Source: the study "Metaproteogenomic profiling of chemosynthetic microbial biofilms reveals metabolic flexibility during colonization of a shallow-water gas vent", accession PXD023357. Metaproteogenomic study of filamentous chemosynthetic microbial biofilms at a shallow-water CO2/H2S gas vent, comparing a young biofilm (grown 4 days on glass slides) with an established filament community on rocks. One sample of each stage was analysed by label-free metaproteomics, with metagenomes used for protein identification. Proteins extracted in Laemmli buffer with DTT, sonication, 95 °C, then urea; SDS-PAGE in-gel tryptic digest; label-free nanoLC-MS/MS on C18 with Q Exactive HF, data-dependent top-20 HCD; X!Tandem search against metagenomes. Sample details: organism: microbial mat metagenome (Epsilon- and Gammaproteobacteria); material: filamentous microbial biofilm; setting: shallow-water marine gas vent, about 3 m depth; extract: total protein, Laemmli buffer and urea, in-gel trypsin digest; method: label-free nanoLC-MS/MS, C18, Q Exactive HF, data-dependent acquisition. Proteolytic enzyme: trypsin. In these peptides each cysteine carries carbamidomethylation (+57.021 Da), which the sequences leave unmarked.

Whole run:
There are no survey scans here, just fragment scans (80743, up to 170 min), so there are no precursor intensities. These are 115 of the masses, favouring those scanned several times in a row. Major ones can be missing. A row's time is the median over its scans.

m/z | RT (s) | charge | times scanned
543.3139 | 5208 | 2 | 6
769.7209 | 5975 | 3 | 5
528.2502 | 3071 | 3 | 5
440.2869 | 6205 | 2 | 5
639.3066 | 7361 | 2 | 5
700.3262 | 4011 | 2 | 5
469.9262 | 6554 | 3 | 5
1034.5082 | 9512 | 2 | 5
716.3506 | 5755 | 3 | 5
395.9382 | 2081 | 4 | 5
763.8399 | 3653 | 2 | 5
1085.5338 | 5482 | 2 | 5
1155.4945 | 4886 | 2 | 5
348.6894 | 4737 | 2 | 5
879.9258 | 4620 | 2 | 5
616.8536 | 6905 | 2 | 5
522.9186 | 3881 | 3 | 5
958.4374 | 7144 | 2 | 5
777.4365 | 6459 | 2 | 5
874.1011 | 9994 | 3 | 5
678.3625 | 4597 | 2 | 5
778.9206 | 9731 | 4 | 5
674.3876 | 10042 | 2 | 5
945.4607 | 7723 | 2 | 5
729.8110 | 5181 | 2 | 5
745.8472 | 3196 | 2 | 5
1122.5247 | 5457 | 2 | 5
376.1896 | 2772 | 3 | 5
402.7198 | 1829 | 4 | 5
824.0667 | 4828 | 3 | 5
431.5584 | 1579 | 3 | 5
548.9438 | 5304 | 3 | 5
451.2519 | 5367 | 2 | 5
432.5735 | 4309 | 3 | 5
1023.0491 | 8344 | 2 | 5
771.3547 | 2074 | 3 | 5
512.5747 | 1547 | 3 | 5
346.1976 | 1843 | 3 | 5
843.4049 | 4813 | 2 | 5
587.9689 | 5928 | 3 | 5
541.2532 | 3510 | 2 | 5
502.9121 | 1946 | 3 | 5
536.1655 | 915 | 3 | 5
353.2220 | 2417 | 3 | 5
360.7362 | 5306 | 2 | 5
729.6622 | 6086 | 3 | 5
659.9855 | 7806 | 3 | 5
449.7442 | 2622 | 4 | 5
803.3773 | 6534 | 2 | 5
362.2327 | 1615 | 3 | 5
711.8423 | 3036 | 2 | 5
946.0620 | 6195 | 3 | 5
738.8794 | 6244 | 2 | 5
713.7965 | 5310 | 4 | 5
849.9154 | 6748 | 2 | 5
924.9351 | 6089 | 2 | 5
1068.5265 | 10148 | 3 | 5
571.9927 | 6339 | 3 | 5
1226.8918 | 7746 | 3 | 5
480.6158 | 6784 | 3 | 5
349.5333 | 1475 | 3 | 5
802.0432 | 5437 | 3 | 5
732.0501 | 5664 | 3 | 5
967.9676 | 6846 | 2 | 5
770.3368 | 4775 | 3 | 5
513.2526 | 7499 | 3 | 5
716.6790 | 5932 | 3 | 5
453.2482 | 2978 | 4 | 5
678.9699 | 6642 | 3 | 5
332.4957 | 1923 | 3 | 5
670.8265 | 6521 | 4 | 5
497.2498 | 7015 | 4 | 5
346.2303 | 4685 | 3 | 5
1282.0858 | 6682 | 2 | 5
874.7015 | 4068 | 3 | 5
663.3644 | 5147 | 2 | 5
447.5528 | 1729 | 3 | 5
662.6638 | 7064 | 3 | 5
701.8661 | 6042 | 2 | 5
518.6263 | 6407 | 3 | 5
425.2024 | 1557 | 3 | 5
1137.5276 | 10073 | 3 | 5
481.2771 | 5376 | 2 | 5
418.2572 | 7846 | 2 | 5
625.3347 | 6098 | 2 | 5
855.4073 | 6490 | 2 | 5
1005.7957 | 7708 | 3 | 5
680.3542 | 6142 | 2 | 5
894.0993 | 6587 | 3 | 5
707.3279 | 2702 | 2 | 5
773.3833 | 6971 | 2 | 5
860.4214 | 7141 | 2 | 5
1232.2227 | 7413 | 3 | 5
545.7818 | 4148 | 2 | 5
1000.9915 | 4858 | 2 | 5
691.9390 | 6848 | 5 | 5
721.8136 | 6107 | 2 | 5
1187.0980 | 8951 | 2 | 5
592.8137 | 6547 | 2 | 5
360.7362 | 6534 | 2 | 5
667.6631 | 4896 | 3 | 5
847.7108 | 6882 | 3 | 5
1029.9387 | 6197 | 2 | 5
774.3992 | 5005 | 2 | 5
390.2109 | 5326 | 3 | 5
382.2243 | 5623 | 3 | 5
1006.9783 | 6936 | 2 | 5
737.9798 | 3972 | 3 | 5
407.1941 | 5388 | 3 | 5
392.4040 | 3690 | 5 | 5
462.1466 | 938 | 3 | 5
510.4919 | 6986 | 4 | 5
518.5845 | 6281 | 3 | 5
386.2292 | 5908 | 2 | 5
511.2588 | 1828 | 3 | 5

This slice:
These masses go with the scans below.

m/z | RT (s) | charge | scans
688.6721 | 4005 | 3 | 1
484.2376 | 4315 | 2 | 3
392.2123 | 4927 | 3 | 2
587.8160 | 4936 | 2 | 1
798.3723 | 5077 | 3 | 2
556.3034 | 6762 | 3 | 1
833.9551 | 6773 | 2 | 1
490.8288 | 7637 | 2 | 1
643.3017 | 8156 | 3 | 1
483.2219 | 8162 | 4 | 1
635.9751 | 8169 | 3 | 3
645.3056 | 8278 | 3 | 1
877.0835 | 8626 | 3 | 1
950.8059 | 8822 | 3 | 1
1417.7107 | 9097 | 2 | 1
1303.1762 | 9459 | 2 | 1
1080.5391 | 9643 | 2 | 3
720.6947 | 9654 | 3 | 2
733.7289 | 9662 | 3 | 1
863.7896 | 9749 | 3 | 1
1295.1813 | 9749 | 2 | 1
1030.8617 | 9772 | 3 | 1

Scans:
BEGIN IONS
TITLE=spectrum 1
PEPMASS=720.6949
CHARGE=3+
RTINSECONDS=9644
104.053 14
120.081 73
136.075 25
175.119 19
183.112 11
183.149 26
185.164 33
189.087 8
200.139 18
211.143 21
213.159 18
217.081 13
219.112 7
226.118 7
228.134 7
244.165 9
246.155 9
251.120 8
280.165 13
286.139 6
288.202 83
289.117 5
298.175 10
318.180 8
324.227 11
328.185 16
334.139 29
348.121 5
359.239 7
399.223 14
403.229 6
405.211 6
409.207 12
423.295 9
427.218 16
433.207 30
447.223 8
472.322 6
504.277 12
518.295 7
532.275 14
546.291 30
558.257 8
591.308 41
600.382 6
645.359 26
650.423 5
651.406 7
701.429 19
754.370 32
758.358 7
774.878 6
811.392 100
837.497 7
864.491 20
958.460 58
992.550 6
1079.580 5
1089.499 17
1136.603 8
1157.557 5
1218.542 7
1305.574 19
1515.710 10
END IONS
Peak assignments:
- 175.119: y_1+ +R
- 288.202: y_2+ +L
- 403.229: y_3+ +D
- 504.277: y_4+ +T
- 591.308: y_5+ +S
- 754.370: y_6+ +Y
- 811.392: y_7+ +G
- 958.460: y_8+ +F
- 1089.499: y_9+ +M
- 1218.542: y_10+ +E
- 1305.574: y_11+ +S
- 1515.710: y_13+ +PL
- 758.358: y_13++
- 213.159: b_2+ +IV
- 328.185: b_3+ +D
- 399.223: b_4+ +A
- 546.291: b_5+ +F
- 645.359: b_6+ +V
- 185.164: a_2+
- 518.295: a_5+
- 183.149: internal-PL-CO
- 189.087: internal-ST
- 211.143: internal-PL
- 217.081: internal-SE
- 219.112: internal-AF
- 280.165: internal-PLS-H2O
- 286.139: internal-VDA
- 298.175: internal-PLS
- 318.180: internal-AFV
- 334.139: internal-DAF
- 348.121: internal-SEM
- 427.218: internal-PLSE
- 433.207: internal-VDAF
- 558.257: internal-PLSEM
- 104.053: imm. M
- 120.081: imm. F
- 136.075: imm. Y
Likeliest peptide: IVDAFVPLSEMFGYSTDLR
Conf.: 85%

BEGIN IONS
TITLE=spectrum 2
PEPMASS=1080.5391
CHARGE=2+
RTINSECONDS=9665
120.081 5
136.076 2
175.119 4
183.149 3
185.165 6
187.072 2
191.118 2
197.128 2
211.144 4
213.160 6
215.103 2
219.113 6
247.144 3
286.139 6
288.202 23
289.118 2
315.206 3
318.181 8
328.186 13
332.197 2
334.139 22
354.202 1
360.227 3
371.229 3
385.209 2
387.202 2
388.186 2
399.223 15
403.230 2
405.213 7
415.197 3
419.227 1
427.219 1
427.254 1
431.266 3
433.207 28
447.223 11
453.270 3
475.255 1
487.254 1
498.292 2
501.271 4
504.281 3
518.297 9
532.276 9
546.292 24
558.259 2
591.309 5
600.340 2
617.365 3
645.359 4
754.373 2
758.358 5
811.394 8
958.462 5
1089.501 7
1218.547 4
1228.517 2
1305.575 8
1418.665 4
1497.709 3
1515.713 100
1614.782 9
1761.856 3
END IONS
The same neutral mass as scan 1, in a different charge state and at about the same time. Shared peaks include scan 1's y_6+, y_7+, y_8+, y_9+, y_10+, y_11+, y_13+ and y_13++.
Peak assignments:
- 175.119: y_1+ +R
- 288.202: y_2+ +L
- 403.230: y_3+ +D
- 504.281: y_4+ +T
- 591.309: y_5+ +S
- 754.373: y_6+ +Y
- 811.394: y_7+ +G
- 958.462: y_8+ +F
- 1089.501: y_9+ +M
- 1218.547: y_10+ +E
- 1305.575: y_11+ +S
- 1418.665: y_12+ +L
- 1515.713: y_13+ +P
- 758.358: y_13++
- 1614.782: y_14+ +V
- 1761.856: y_15+ +F
- 213.160: b_2+ +IV
- 328.186: b_3+ +D
- 399.223: b_4+ +A
- 546.292: b_5+ +F
- 645.359: b_6+ +V
- 487.254: y_4-NH3+
- 1497.709: y_13-H2O+
- 185.165: a_2+
- 371.229: a_4+
- 518.297: a_5+
- 617.365: a_6+
- 183.149: internal-PL-CO
- 187.072: internal-DA
- 191.118: internal-AF-CO
- 197.128: internal-VP
- 211.144: internal-PL
- 215.103: internal-VD
- 219.113: internal-AF
- 247.144: internal-FV
- 286.139: internal-VDA
- 318.181: internal-AFV
- 334.139: internal-DAF
- 427.219: internal-PLSE
- 433.207: internal-VDAF
- 558.259: internal-PLSEM
- 120.081: imm. F
- 136.076: imm. Y
Likeliest peptide: IVDAFVPLSEMFGYSTDLR
Conf.: 85%

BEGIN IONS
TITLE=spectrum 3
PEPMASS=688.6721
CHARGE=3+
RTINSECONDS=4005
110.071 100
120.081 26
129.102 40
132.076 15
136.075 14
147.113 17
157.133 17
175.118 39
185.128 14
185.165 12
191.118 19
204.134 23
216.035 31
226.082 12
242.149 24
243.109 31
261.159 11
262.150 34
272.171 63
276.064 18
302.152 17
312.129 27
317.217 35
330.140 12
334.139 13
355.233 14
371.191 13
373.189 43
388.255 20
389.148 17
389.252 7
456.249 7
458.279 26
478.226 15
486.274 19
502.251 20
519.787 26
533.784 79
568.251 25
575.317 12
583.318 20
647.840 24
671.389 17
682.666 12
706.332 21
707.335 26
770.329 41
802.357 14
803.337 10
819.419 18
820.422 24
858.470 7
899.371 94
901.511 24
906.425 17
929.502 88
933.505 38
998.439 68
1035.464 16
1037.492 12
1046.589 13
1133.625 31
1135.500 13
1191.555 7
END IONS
Peak assignments:
- 175.118: y_1+ +R
- 478.226: y_4+ +SDT
- 770.329: y_6+ +YE
- 899.371: y_7+ +E
- 998.439: y_8+ +V
- 1135.500: y_9+ +H
- 568.251: y_9++
- 929.502: b_9+
- 533.784: b_10++ +H
- 583.318: b_11++ +V
- 647.840: b_12++ +E
- 901.511: a_9+
- 682.666: parent-H2O+++
- 157.133: internal-IA-CO
- 185.128: internal-IA
- 110.071: imm. H
- 136.075: imm. Y
Likeliest peptide: ERGITIATSHVEYESDTR
Conf.: 90%

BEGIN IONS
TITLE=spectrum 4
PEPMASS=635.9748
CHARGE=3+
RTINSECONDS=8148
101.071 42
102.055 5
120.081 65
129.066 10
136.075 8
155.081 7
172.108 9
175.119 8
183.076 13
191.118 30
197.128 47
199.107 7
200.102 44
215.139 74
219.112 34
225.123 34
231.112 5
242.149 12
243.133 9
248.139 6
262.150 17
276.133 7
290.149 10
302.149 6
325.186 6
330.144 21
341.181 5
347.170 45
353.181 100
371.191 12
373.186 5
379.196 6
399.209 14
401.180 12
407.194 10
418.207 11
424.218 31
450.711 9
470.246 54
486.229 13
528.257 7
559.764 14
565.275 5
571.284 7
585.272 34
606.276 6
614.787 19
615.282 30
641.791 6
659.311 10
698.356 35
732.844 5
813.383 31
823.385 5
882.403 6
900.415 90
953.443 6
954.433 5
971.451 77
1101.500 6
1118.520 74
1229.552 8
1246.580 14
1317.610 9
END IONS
Peak assignments:
- 175.119: y_1+ +R
- 262.150: y_2+ +S
- 399.209: y_3+ +H
- 470.246: y_4+ +A
- 585.272: y_5+ +D
- 698.356: y_6+ +L
- 813.383: y_7+ +D
- 407.194: y_7++
- 900.415: y_8+ +S
- 450.711: y_8++
- 971.451: y_9+ +A
- 486.229: y_9++
- 1118.520: y_10+ +F
- 559.764: y_10++
- 1246.580: y_11+ +Q
- 1317.610: y_12+ +A
- 659.311: y_12++
- 732.844: y_13++ +F
- 243.133: b_2+ +EL
- 371.191: b_3+ +Q
- 882.403: y_8-H2O+
- 953.443: y_9-H2O+
- 954.433: y_9-NH3+
- 1101.500: y_10-NH3+
- 1229.552: y_11-NH3+
- 614.787: y_11-H2O++
- 615.282: y_11-NH3++
- 823.385: y_15-H2O++
- 225.123: b_2-H2O+
- 353.181: b_3-H2O+
- 424.218: b_4-H2O+
- 571.284: b_5-H2O+
- 102.055: a_1+
- 215.139: a_2+
- 172.108: internal-QA-CO
- 191.118: internal-AF-CO
- 200.102: internal-QA
- 219.112: internal-AF
- 242.149: internal-LQ
- 248.139: internal-QF-CO
- 276.133: internal-QF
- 290.149: internal-AFA
- 347.170: internal-QAF
- 418.207: internal-QAFA
- 101.071: imm. Q
- 120.081: imm. F
Likeliest peptide: ELQAFAQFASDLDAHSR
Conf.: 99%

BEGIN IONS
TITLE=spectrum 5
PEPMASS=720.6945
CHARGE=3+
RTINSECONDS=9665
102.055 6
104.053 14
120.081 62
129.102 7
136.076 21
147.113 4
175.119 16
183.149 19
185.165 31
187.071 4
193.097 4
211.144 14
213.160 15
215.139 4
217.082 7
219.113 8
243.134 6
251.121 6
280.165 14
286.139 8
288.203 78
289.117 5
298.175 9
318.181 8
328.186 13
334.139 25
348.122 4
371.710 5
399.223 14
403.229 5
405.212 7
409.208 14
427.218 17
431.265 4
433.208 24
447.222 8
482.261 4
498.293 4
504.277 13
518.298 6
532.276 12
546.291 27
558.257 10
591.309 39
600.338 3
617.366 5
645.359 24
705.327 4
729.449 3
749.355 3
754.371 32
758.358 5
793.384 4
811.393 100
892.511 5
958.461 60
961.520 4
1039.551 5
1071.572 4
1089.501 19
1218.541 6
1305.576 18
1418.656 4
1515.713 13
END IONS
Same precursor as scan 1 and at about the same time. Recurring here: that scan's y_6+, y_7+, y_8+, y_9+, y_10+, y_11+, y_13+ and y_13++.
Peak assignments:
- 175.119: y_1+ +R
- 288.203: y_2+ +L
- 403.229: y_3+ +D
- 504.277: y_4+ +T
- 591.309: y_5+ +S
- 754.371: y_6+ +Y
- 811.393: y_7+ +G
- 958.461: y_8+ +F
- 1089.501: y_9+ +M
- 1218.541: y_10+ +E
- 1305.576: y_11+ +S
- 1418.656: y_12+ +L
- 1515.713: y_13+ +P
- 758.358: y_13++
- 213.160: b_2+ +IV
- 328.186: b_3+ +D
- 399.223: b_4+ +A
- 546.291: b_5+ +F
- 645.359: b_6+ +V
- 1071.572: b_10+
- 793.384: y_7-H2O+
- 749.355: y_13-H2O++
- 185.165: a_2+
- 518.298: a_5+
- 617.366: a_6+
- 183.149: internal-PL-CO
- 187.071: internal-DA
- 211.144: internal-PL
- 217.082: internal-SE
- 219.113: internal-AF
- 280.165: internal-PLS-H2O
- 286.139: internal-VDA
- 298.175: internal-PLS
- 318.181: internal-AFV
- 334.139: internal-DAF
- 348.122: internal-SEM
- 427.218: internal-PLSE
- 433.208: internal-VDAF
- 558.257: internal-PLSEM
- 705.327: internal-PLSEMF
- 102.055: imm. E
- 104.053: imm. M
- 120.081: imm. F
- 136.076: imm. Y
Likeliest peptide: IVDAFVPLSEMFGYSTDLR
Conf.: 85%

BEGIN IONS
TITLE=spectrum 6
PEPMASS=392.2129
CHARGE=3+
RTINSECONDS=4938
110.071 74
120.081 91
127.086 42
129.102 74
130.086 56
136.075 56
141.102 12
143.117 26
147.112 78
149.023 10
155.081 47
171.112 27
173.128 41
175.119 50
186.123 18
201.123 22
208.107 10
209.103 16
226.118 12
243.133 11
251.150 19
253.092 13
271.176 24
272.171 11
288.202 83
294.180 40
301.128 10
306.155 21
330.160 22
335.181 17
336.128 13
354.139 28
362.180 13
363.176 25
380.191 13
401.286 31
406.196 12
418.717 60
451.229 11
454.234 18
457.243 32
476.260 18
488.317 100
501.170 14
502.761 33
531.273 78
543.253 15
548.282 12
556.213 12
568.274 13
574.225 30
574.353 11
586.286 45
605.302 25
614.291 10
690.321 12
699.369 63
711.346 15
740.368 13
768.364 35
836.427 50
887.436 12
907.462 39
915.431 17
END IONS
Peak assignments:
- 147.112: y_1+ +K
- 294.180: y_2+ +F
- 457.243: y_3+ +Y
- 586.286: y_4+ +E
- 699.369: y_5+ +I
- 836.427: y_6+ +H
- 418.717: y_6++
- 907.462: y_7+ +A
- 454.234: y_7++
- 502.761: y_8++ +P
- 531.273: y_9++ +G
- 171.112: b_2+ +IG
- 476.260: b_5+ +PAH
- 129.102: y_1-H2O+
- 130.086: y_1-NH3+
- 568.274: y_4-H2O+
- 143.117: a_2+
- 127.086: internal-GP-CO
- 155.081: internal-GP
- 209.103: internal-AH
- 226.118: internal-GPA
- 243.133: internal-IE
- 251.150: internal-HI
- 306.155: internal-PAH
- 362.180: internal-HIE-H2O
- 363.176: internal-GPAH
- 380.191: internal-HIE
- 406.196: internal-IEY
- 451.229: internal-AHIE
- 543.253: internal-HIEY
- 548.282: internal-PAHIE
- 711.346: internal-PAHIEY
- 110.071: imm. H
- 120.081: imm. F
- 136.075: imm. Y
Likeliest peptide: IGPAHIEYFK
Conf.: 99%

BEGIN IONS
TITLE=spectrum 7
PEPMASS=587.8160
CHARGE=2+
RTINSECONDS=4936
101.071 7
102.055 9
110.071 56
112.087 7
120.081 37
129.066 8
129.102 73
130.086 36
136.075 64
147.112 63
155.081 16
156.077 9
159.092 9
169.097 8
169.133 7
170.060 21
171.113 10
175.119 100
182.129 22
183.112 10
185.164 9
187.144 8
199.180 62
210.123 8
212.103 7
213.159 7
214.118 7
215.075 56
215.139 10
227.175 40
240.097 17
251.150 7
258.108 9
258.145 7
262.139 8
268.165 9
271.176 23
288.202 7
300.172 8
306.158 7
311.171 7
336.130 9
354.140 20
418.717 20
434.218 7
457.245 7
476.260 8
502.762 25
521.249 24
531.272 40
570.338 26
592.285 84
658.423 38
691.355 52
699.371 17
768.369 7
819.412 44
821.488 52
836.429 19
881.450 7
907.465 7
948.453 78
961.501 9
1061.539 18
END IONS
Same neutral mass as scan 6, at another charge and at about the same time. The peaks in common include scan 6's y_1+, y_3+, y_5+, y_6+, y_6++, y_7+, y_8++ and y_9++.
Peak assignments:
- 147.112: y_1+ +K
- 457.245: y_3+ +YF
- 699.371: y_5+ +IE
- 836.429: y_6+ +H
- 418.717: y_6++
- 907.465: y_7+ +A
- 502.762: y_8++ +P
- 1061.539: y_9+ +G
- 531.272: y_9++
- 171.113: b_2+ +IG
- 268.165: b_3+ +P
- 476.260: b_5+ +AH
- 881.450: b_8+ +IEY
- 129.102: y_1-H2O+
- 130.086: y_1-NH3+
- 306.158: internal-PAH
- 102.055: imm. E
- 110.071: imm. H
- 120.081: imm. F
- 136.075: imm. Y
Likeliest peptide: IGPAHIEYFK
Conf.: 99%

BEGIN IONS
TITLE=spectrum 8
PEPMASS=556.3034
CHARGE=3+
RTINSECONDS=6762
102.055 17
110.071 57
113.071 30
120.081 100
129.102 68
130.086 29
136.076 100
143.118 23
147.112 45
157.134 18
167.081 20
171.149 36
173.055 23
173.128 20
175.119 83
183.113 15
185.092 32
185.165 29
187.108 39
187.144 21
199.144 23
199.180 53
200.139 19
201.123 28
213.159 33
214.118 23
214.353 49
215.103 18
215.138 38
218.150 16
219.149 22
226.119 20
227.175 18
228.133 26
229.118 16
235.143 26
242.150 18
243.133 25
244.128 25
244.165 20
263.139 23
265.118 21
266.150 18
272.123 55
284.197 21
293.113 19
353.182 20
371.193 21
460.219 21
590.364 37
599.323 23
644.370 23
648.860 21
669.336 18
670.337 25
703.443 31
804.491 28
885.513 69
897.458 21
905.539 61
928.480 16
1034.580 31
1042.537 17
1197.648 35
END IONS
Peak assignments:
- 175.119: y_1+ +R
- 590.364: y_5+
- 703.443: y_6+ +I
- 804.491: y_7+ +T
- 905.539: y_8+ +T
- 1034.580: y_9+ +T[Formyl]
- 1197.648: y_10+ +Y
- 599.323: y_10++
- 648.860: y_11++ +V
- 173.055: b_2+ +DG
- 272.123: b_3+ +V
- 371.193: b_4+ +V
- 200.139: y_3-NH3++
- 353.182: b_4-H2O+
- 244.128: a_3+
- 136.076: imm. Y
Likeliest peptide: DGVVVYT[Formyl]TTISSLKR
Conf.: 90%

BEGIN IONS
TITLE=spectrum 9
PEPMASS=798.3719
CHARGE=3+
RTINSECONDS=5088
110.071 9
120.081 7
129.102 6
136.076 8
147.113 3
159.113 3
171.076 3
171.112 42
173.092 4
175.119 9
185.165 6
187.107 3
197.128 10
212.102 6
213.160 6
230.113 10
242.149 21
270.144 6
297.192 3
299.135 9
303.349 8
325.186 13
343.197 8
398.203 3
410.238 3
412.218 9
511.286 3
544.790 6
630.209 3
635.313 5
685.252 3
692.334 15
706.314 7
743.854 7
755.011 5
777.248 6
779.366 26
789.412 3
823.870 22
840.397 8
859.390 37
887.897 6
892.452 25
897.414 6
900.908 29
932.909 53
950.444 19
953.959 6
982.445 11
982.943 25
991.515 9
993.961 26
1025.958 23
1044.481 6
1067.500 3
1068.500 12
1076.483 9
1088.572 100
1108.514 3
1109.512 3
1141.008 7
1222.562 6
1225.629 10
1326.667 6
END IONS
Peak assignments:
- 175.119: y_1+ +R
- 635.313: y_5+
- 692.334: y_6+ +G
- 779.366: y_7+ +S
- 892.452: y_8+ +L
- 991.515: y_9+ +V
- 1088.572: y_10+ +P
- 544.790: y_10++
- 1225.629: y_11+ +H
- 1326.667: y_12+ +T
- 743.854: y_13++ +C
- 823.870: y_14++ +C
- 859.390: y_15++ +A
- 932.909: y_16++ +M[Oxidation]
- 982.445: y_17++ +V
- 1025.958: y_18++ +S
- 1076.483: y_19++ +T
- 171.112: b_2+ +LG
- 242.149: b_3+ +A
- 343.197: b_4+ +T
- 900.908: y_16-CH4SO++
- 950.444: y_17-CH4SO++
- 993.961: y_18-CH4SO++
- 1044.481: y_19-CH4SO++
- 325.186: b_4-H2O+
- 412.218: b_5-H2O+
- 511.286: b_6-H2O+
- 159.113: internal-SV-CO
- 173.092: internal-AT
- 185.165: internal-VL-CO
- 187.107: internal-SV
- 197.128: internal-PV
- 212.102: internal-GAT-H2O
- 213.160: internal-VL
- 230.113: internal-GAT
- 110.071: imm. H
- 136.076: imm. Y
Likeliest peptide: LGATSVM[Oxidation]ACCTHPVLSGPAYER
Conf.: 99%

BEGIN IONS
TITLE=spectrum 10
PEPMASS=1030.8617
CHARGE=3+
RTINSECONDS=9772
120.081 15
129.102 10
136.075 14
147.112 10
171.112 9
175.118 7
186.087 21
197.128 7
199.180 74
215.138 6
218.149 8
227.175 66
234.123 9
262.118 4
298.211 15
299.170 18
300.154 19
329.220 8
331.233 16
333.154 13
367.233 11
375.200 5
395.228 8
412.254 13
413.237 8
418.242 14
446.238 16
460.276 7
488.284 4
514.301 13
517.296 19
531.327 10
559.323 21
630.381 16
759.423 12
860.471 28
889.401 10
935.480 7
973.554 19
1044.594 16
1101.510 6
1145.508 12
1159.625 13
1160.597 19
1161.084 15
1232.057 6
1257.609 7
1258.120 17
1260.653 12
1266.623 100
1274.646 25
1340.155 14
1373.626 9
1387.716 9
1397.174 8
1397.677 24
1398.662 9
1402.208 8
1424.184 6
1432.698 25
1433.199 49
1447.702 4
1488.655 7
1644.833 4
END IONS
Peak assignments: no assignments
Likeliest peptide: unassigned

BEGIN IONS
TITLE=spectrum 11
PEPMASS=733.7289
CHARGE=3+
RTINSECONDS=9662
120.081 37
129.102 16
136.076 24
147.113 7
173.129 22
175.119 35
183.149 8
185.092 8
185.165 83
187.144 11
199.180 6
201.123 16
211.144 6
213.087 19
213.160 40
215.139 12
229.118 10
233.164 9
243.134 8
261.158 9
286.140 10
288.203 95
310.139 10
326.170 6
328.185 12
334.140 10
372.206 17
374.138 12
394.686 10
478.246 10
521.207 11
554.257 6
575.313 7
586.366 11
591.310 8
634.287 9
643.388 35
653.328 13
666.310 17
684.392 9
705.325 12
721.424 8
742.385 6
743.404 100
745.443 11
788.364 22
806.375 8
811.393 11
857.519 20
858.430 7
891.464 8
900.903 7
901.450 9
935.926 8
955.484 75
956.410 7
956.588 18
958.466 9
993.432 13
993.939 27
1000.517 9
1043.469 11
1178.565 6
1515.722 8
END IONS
Peak assignments:
- 175.119: y_1+ +R
- 575.313: y_5+
- 743.404: y_7+ +PA
- 372.206: y_7++
- 858.430: y_8+ +D
- 955.484: y_9+ +P
- 478.246: y_9++
- 213.160: b_2+ +IV
- 1000.517: b_9-H2O+
- 185.165: a_2+
- 310.139: internal-PDP
- 326.170: internal-LPD
- 705.325: internal-PMEFLS
- 120.081: imm. F
Likeliest peptide: IVPMEFLSTLLPDPATLGER
Conf.: 90%

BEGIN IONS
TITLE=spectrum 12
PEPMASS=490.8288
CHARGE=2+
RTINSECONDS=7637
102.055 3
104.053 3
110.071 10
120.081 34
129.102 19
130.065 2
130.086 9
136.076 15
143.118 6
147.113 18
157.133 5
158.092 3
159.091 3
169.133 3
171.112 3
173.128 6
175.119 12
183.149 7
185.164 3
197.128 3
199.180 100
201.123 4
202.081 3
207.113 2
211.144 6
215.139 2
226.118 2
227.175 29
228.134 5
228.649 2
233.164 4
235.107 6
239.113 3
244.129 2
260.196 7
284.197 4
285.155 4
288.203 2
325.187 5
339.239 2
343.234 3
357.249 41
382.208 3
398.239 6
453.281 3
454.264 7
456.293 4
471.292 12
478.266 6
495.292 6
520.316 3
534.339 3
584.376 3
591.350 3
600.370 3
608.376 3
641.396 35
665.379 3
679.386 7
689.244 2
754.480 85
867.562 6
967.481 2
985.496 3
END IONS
Peak assignments:
- 147.113: y_1+ +K
- 260.196: y_2+ +I
- 357.249: y_3+ +P
- 471.292: y_4+ +N
- 584.376: y_5+ +I
- 641.396: y_6+ +G
- 754.480: y_7+ +L
- 867.562: y_8+ +I
- 227.175: b_2+ +LI
- 129.102: y_1-H2O+
- 130.086: y_1-NH3+
- 339.239: y_3-H2O+
- 453.281: y_4-H2O+
- 454.264: y_4-NH3+
- 199.180: a_2+
- 143.118: internal-LG-CO
- 171.112: internal-LG
- 183.149: internal-PI-CO
- 211.144: internal-PI
- 228.134: internal-IN
- 284.197: internal-ILG
- 285.155: internal-GIN
- 325.187: internal-INP
- 382.208: internal-GINP
- 398.239: internal-LGIN
Likeliest peptide: LILGINPIK
Conf.: 99%

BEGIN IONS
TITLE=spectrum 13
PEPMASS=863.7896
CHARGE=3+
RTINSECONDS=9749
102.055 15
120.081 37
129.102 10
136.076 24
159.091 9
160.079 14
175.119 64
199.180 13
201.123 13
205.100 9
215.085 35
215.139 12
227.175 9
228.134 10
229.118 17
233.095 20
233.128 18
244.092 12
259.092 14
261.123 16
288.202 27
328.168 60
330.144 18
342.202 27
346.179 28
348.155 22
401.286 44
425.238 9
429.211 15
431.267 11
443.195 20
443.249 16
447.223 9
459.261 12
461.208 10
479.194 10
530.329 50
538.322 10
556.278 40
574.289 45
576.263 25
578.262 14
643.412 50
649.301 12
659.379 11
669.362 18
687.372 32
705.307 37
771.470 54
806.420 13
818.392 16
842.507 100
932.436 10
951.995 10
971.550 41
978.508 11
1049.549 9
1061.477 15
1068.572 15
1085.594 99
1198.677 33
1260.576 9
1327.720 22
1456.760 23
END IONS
Peak assignments:
- 175.119: y_1+ +R
- 288.202: y_2+ +I
- 401.286: y_3+ +L
- 530.329: y_4+ +E
- 643.412: y_5+ +L
- 771.470: y_6+ +Q
- 842.507: y_7+ +A
- 971.550: y_8+ +T[Formyl]
- 1085.594: y_9+ +N
- 1198.677: y_10+ +L
- 1327.720: y_11+ +E
- 1456.760: y_12+ +E
- 951.995: y_16++
- 233.095: b_2+ +MT
- 346.179: b_3+ +L
- 459.261: b_4+ +I
- 574.289: b_5+ +D
- 687.372: b_6+ +I
- 1068.572: y_9-NH3+
- 215.085: b_2-H2O+
- 328.168: b_3-H2O+
- 556.278: b_5-H2O+
- 669.362: b_6-H2O+
- 205.100: a_2+
- 431.267: a_4+
- 659.379: a_6+
- 199.180: internal-LI-CO
- 201.123: internal-ID-CO
- 215.139: internal-TL
- 227.175: internal-LI
- 228.134: internal-LN
- 229.118: internal-ID
- 233.128: internal-PY-CO
- 244.092: internal-NT[Formyl]
- 259.092: internal-EE
- 261.123: internal-PY
- 330.144: internal-PYS-H2O
- 342.202: internal-LID
- 348.155: internal-PYS
- 443.249: internal-TLID
- 447.223: internal-PYSV
- 576.263: internal-PYSVE
- 705.307: internal-PYSVEE
- 102.055: imm. E
- 136.076: imm. Y
Likeliest peptide: MTLIDIPYSVEELNT[Formyl]AQLELIR
Conf.: 90%

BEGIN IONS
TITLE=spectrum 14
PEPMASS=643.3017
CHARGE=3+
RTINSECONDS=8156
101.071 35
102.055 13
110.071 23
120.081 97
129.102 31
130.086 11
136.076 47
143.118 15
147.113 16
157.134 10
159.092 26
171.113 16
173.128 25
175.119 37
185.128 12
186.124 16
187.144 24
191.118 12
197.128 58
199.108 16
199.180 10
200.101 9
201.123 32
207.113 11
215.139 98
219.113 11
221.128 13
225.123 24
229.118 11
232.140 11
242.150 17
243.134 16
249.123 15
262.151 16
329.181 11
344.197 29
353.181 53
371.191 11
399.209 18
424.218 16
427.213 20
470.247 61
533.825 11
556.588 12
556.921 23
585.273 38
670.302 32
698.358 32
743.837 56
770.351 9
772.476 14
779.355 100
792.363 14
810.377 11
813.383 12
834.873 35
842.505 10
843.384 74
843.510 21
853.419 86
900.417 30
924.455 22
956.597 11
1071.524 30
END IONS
Peak assignments: no assignments
Likeliest peptide: no reliable match

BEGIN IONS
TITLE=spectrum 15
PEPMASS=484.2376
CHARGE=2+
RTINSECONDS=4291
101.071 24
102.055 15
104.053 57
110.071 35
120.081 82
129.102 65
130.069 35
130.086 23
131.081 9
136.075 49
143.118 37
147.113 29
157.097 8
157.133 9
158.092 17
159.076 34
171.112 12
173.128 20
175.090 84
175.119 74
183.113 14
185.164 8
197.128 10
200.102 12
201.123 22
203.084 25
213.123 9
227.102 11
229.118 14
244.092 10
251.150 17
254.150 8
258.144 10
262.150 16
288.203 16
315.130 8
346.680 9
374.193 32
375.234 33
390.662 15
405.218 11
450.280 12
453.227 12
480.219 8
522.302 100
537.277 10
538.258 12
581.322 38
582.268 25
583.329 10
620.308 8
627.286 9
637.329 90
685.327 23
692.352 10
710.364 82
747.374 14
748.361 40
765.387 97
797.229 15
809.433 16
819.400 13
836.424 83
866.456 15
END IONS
Peak assignments:
- 175.119: y_1+ +R
- 288.203: y_2+ +L
- 375.234: y_3+ +S
- 522.302: y_4+ +F
- 637.329: y_5+ +D
- 765.387: y_6+ +Q
- 836.424: y_7+ +A
- 203.084: b_2+ +MA
- 158.092: y_1-NH3+
- 620.308: y_5-NH3+
- 747.374: y_6-H2O+
- 748.361: y_6-NH3+
- 374.193: y_6-H2O++
- 819.400: y_7-NH3+
- 175.090: a_2+
- 173.128: internal-SL-CO
- 183.113: internal-SL-H2O
- 200.102: internal-AQ
- 201.123: internal-SL
- 244.092: internal-QD
- 315.130: internal-AQD
- 101.071: imm. Q
- 104.053: imm. M
- 120.081: imm. F
Likeliest peptide: MAQDFSLR
Conf.: 99%

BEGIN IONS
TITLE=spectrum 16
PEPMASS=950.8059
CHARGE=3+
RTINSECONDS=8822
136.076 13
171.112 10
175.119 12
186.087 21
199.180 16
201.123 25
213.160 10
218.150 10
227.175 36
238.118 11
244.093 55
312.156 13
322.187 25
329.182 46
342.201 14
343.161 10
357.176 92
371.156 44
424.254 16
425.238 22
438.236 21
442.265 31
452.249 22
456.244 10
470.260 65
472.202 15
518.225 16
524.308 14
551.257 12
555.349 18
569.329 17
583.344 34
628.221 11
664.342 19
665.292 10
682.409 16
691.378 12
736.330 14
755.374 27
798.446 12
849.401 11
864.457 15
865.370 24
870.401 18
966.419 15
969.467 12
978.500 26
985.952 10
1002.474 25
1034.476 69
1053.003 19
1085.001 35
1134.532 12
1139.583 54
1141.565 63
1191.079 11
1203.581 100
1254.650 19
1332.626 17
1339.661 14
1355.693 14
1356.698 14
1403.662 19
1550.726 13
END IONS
Peak assignments:
- 218.150: y_2+ +AK
- 438.236: y_4+ +GY
- 755.374: y_7+ +GLM[Oxidation]
- 870.401: y_8+ +D
- 969.467: y_9+ +V
- 1203.581: y_11+ +PH
- 1332.626: y_12+ +E
- 1403.662: y_13+ +A
- 1550.726: y_14+ +F
- 849.401: y_15++ +F
- 985.952: y_18++ +SAD
- 1034.476: y_19++ +P
- 1085.001: y_20++ +T
- 244.093: b_3+ +GAD
- 343.161: b_4+ +V
- 456.244: b_5+ +L
- 569.329: b_6+ +L
- 682.409: b_7+ +I
- 201.123: y_2-NH3+
- 691.378: y_7-CH4SO+
- 1139.583: y_11-CH4SO+
- 1339.661: y_13-CH4SO+
- 1002.474: y_19-CH4SO++
- 1053.003: y_20-CH4SO++
- 357.176: internal-TPSA
- 371.156: internal-PSAD
- 518.225: internal-PSADF
- 665.292: internal-PSADFF
- 136.076: imm. Y
Likeliest peptide: GADVLLITPSADFFAEPHVDGLM[Oxidation]GYAK
Conf.: 99%

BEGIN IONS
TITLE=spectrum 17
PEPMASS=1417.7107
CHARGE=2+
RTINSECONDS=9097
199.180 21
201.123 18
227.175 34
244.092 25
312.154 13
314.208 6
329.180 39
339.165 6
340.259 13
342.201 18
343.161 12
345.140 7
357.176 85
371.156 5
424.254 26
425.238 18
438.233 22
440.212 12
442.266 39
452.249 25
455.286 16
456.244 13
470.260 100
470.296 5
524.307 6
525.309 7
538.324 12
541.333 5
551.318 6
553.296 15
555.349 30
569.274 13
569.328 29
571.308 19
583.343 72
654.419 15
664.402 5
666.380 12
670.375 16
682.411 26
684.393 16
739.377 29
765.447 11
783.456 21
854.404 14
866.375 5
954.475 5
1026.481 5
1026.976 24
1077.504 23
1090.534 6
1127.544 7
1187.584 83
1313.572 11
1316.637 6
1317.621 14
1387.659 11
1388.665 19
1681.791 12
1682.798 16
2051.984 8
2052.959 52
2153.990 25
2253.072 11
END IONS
Relative to scan 16, the neutral mass is about 15.99 Da lighter. Recurring here: that scan's b_3+, b_4+, b_5+, b_6+, b_7+ and y_4+. Shifted by that mass: scan 16's y_7+ to 739.377, y_8+ to 854.404, y_11+ to 1187.584, y_12+ to 1316.637, y_13+ to 1387.659.
Peak assignments:
- 438.233: y_4+
- 569.274: y_5+ +M
- 739.377: y_7+ +GL
- 854.404: y_8+ +D
- 1090.534: y_10+ +HV
- 1187.584: y_11+ +P
- 1316.637: y_12+ +E
- 1387.659: y_13+ +A
- 1681.791: y_15+ +FF
- 1026.481: y_19++
- 244.092: b_3+ +GAD
- 343.161: b_4+ +V
- 456.244: b_5+ +L
- 569.328: b_6+ +L
- 682.411: b_7+ +I
- 783.456: b_8+ +T
- 201.123: y_2-NH3+
- 551.318: b_6-H2O+
- 664.402: b_7-H2O+
- 765.447: b_8-H2O+
- 541.333: a_6+
- 654.419: a_7+
- 340.259: internal-LLI
- 357.176: internal-TPSA
- 371.156: internal-PSAD
- 1388.665: y_13+ iso1
- 1682.798: y_15+ iso1
Likeliest peptide: GADVLLITPSADFFAEPHVDGLMGYAK
Conf.: 99%

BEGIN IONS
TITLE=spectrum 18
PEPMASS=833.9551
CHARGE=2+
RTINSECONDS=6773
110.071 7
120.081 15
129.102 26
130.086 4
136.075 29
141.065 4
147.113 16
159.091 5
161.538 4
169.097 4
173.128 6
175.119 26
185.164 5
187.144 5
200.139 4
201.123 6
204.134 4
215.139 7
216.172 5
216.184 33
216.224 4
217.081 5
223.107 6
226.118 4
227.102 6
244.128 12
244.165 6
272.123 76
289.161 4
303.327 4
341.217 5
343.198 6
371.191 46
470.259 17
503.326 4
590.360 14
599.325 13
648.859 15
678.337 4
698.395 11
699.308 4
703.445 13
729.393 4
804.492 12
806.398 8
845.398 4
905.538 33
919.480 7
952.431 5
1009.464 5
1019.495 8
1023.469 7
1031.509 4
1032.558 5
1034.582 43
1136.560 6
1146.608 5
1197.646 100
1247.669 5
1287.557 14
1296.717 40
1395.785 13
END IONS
Same neutral mass as scan 8, at another charge and at about the same time. The peaks in common include scan 8's y_5+, y_6+, y_7+, y_8+, y_9+, y_10+, y_10++ and y_11++.
Peak assignments:
- 175.119: y_1+ +R
- 503.326: y_4+ +SLK
- 590.360: y_5+ +S
- 703.445: y_6+ +I
- 804.492: y_7+ +T
- 905.538: y_8+ +T
- 1034.582: y_9+ +T[Formyl]
- 1197.646: y_10+ +Y
- 599.325: y_10++
- 1296.717: y_11+ +V
- 648.859: y_11++
- 1395.785: y_12+ +V
- 698.395: y_12++
- 272.123: b_3+ +DGV
- 371.191: b_4+ +V
- 470.259: b_5+ +V
- 845.398: b_8-H2O+
- 244.128: a_3+
- 343.198: a_4+
- 173.128: internal-IS-CO
- 187.144: internal-TI-CO
- 201.123: internal-IS
- 215.139: internal-TI
- 136.075: imm. Y
Likeliest peptide: DGVVVYT[Formyl]TTISSLKR
Conf.: 90%

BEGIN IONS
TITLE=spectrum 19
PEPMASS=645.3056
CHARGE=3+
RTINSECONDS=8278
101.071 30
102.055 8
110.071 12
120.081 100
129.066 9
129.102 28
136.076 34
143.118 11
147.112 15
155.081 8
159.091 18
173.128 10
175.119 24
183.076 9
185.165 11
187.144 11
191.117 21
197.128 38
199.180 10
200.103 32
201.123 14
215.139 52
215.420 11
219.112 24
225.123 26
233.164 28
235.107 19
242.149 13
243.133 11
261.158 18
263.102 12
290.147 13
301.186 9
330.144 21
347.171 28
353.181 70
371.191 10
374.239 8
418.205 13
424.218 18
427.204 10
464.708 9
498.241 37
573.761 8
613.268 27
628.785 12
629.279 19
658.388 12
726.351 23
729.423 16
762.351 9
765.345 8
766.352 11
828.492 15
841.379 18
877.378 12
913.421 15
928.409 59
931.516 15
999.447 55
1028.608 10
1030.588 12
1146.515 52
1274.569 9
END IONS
Compared with scan 4, this peptide measures about 27.99 Da heavier. Recurring here: scan 4's b_2+, b_3+ and y_1+. Moved by the same mass: that scan's y_2+ to 290.147, y_3+ to 427.204, y_4+ to 498.241, y_5+ to 613.268, y_6+ to 726.351.
Peak assignments:
- 175.119: y_1+ +R
- 290.147: y_2+ +S[Formyl]
- 427.204: y_3+ +H
- 498.241: y_4+ +A
- 613.268: y_5+ +D
- 726.351: y_6+ +L
- 841.379: y_7+ +D
- 928.409: y_8+ +S
- 464.708: y_8++
- 999.447: y_9+ +A
- 1146.515: y_10+ +F
- 573.761: y_10++
- 1274.569: y_11+ +Q
- 243.133: b_2+ +EL
- 371.191: b_3+ +Q
- 628.785: y_11-H2O++
- 629.279: y_11-NH3++
- 225.123: b_2-H2O+
- 353.181: b_3-H2O+
- 424.218: b_4-H2O+
- 102.055: a_1+
- 215.139: a_2+
- 191.117: internal-AF-CO
- 200.103: internal-QA
- 219.112: internal-AF
- 242.149: internal-LQ
- 347.171: internal-QAF
- 418.205: internal-QAFA
- 101.071: imm. Q
- 110.071: imm. H
- 120.081: imm. F
Likeliest peptide: ELQAFAQFASDLDAHS[Formyl]R
Conf.: 90%

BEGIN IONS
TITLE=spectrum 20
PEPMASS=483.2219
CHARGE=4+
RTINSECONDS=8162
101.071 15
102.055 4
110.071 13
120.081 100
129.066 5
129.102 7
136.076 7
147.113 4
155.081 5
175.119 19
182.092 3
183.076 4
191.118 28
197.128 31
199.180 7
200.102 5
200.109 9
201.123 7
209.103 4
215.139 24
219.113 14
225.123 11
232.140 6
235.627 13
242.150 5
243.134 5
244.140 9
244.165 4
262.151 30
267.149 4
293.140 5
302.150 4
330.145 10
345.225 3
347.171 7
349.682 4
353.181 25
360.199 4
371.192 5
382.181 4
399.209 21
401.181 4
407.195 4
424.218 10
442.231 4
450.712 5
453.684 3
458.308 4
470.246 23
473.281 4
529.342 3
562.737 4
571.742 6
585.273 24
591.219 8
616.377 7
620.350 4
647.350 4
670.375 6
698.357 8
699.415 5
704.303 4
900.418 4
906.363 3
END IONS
Peak assignments: no assignments
Likeliest peptide: no reliable match

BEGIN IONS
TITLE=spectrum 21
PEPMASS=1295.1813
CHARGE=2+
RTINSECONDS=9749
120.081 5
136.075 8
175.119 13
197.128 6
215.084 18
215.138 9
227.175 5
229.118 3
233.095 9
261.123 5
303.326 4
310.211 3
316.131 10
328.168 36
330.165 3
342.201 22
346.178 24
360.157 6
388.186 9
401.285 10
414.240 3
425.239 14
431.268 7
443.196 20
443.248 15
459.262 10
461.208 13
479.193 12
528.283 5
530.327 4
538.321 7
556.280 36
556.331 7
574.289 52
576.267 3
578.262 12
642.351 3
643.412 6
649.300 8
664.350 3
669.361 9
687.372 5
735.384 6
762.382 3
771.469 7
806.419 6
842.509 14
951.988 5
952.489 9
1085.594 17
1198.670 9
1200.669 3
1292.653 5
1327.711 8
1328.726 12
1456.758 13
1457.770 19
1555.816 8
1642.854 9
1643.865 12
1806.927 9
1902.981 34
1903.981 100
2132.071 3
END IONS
The same neutral mass as scan 13, at another charge and at about the same time. The peaks in common include scan 13's y_5+, y_6+, y_7+, y_9+, y_10+, y_11+, y_12+ and y_16++.
Peak assignments:
- 175.119: y_1+ +R
- 401.285: y_3+ +LI
- 530.327: y_4+ +E
- 643.412: y_5+ +L
- 771.469: y_6+ +Q
- 842.509: y_7+ +A
- 1085.594: y_9+ +NT[Formyl]
- 1198.670: y_10+ +L
- 1327.711: y_11+ +E
- 1456.758: y_12+ +E
- 1555.816: y_13+ +V
- 1642.854: y_14+ +S
- 1902.981: y_16+ +PY
- 951.988: y_16++
- 233.095: b_2+ +MT
- 346.178: b_3+ +L
- 459.262: b_4+ +I
- 574.289: b_5+ +D
- 687.372: b_6+ +I
- 215.084: b_2-H2O+
- 328.168: b_3-H2O+
- 556.280: b_5-H2O+
- 669.361: b_6-H2O+
- 431.268: a_4+
- 197.128: internal-TL-H2O
- 215.138: internal-TL
- 227.175: internal-LI
- 229.118: internal-ID
- 261.123: internal-PY
- 342.201: internal-LID
- 443.248: internal-TLID
- 576.267: internal-PYSVE
- 136.075: imm. Y
- 952.489: y_16++ iso1
- 1328.726: y_11+ iso1
- 1457.770: y_12+ iso1
- 1643.865: y_14+ iso1
Likeliest peptide: MTLIDIPYSVEELNT[Formyl]AQLELIR
Conf.: 90%

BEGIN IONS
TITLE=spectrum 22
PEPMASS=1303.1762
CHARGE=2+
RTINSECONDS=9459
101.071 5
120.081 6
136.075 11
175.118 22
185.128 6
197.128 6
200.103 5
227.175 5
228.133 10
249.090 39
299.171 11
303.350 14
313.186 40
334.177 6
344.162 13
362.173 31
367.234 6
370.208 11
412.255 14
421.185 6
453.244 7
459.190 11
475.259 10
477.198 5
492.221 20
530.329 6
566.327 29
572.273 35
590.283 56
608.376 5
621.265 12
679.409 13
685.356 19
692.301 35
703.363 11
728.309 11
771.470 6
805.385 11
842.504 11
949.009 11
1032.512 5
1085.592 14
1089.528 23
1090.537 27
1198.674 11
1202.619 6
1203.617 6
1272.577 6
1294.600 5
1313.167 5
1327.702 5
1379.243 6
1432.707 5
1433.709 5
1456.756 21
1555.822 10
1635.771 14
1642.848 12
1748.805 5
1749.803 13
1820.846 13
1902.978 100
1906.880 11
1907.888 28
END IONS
Against scan 21, this peptide measures about 15.99 Da heavier. The peaks in common include scan 21's y_7+, y_9+, y_10+, y_11+, y_12+, y_13+, y_14+ and y_16+. Moved by the same mass: that scan's b_2+ to 249.090, b_3+ to 362.173, b_4+ to 475.259, b_5+ to 590.283, b_6+ to 703.363.
Peak assignments:
- 175.118: y_1+ +R
- 530.329: y_4+ +ELI
- 771.470: y_6+ +QL
- 842.504: y_7+ +A
- 1085.592: y_9+ +NT[Formyl]
- 1198.674: y_10+ +L
- 1327.702: y_11+ +E
- 1456.756: y_12+ +E
- 1555.822: y_13+ +V
- 1642.848: y_14+ +S
- 1902.978: y_16+ +PY
- 249.090: b_2+ +M[Oxidation]T
- 362.173: b_3+ +L
- 475.259: b_4+ +I
- 590.283: b_5+ +D
- 703.363: b_6+ +I
- 344.162: b_3-H2O+
- 572.273: b_5-H2O+
- 685.356: b_6-H2O+
- 1032.512: b_9-H2O+
- 334.177: a_3+
- 200.103: internal-AQ
- 227.175: internal-LI
- 228.133: internal-LN
- 313.186: internal-AQL
- 101.071: imm. Q
- 136.075: imm. Y
Likeliest peptide: M[Oxidation]TLIDIPYSVEELNT[Formyl]AQLELIR
Conf.: 90%

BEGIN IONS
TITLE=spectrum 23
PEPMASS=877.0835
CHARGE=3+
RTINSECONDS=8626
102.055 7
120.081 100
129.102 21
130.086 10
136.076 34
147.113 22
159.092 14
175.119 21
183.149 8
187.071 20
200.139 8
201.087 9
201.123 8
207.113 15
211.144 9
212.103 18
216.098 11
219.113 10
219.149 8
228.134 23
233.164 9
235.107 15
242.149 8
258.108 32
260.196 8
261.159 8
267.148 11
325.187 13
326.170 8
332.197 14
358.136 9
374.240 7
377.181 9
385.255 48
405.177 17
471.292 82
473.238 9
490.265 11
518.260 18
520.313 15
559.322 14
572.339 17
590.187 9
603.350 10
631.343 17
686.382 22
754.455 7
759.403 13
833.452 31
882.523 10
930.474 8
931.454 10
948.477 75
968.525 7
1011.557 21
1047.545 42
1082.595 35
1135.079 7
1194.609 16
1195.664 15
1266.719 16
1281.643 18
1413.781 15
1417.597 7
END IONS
Peak assignments: no assignments
Likeliest peptide: unassigned

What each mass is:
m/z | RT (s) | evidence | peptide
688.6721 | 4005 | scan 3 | ERGITIATSHVEYESDTR
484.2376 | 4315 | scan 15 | MAQDFSLR
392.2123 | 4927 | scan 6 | IGPAHIEYFK
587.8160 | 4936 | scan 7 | IGPAHIEYFK
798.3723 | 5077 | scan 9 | LGATSVM[Oxidation]ACCTHPVLSGPAYER
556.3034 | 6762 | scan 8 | DGVVVYT[Formyl]TTISSLKR
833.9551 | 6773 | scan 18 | DGVVVYT[Formyl]TTISSLKR
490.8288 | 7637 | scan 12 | LILGINPIK
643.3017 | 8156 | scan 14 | unassigned
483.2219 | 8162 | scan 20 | unassigned
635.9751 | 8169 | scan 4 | ELQAFAQFASDLDAHSR
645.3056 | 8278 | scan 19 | ELQAFAQFASDLDAHS[Formyl]R
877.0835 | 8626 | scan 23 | unassigned
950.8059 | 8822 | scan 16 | GADVLLITPSADFFAEPHVDGLM[Oxidation]GYAK
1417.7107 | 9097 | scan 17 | GADVLLITPSADFFAEPHVDGLMGYAK
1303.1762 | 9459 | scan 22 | M[Oxidation]TLIDIPYSVEELNT[Formyl]AQLELIR
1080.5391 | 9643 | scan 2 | IVDAFVPLSEMFGYSTDLR
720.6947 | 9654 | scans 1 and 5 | IVDAFVPLSEMFGYSTDLR
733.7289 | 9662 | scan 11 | IVPMEFLSTLLPDPATLGER
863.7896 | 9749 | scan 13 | MTLIDIPYSVEELNT[Formyl]AQLELIR
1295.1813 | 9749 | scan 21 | MTLIDIPYSVEELNT[Formyl]AQLELIR
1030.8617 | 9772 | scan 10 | unassigned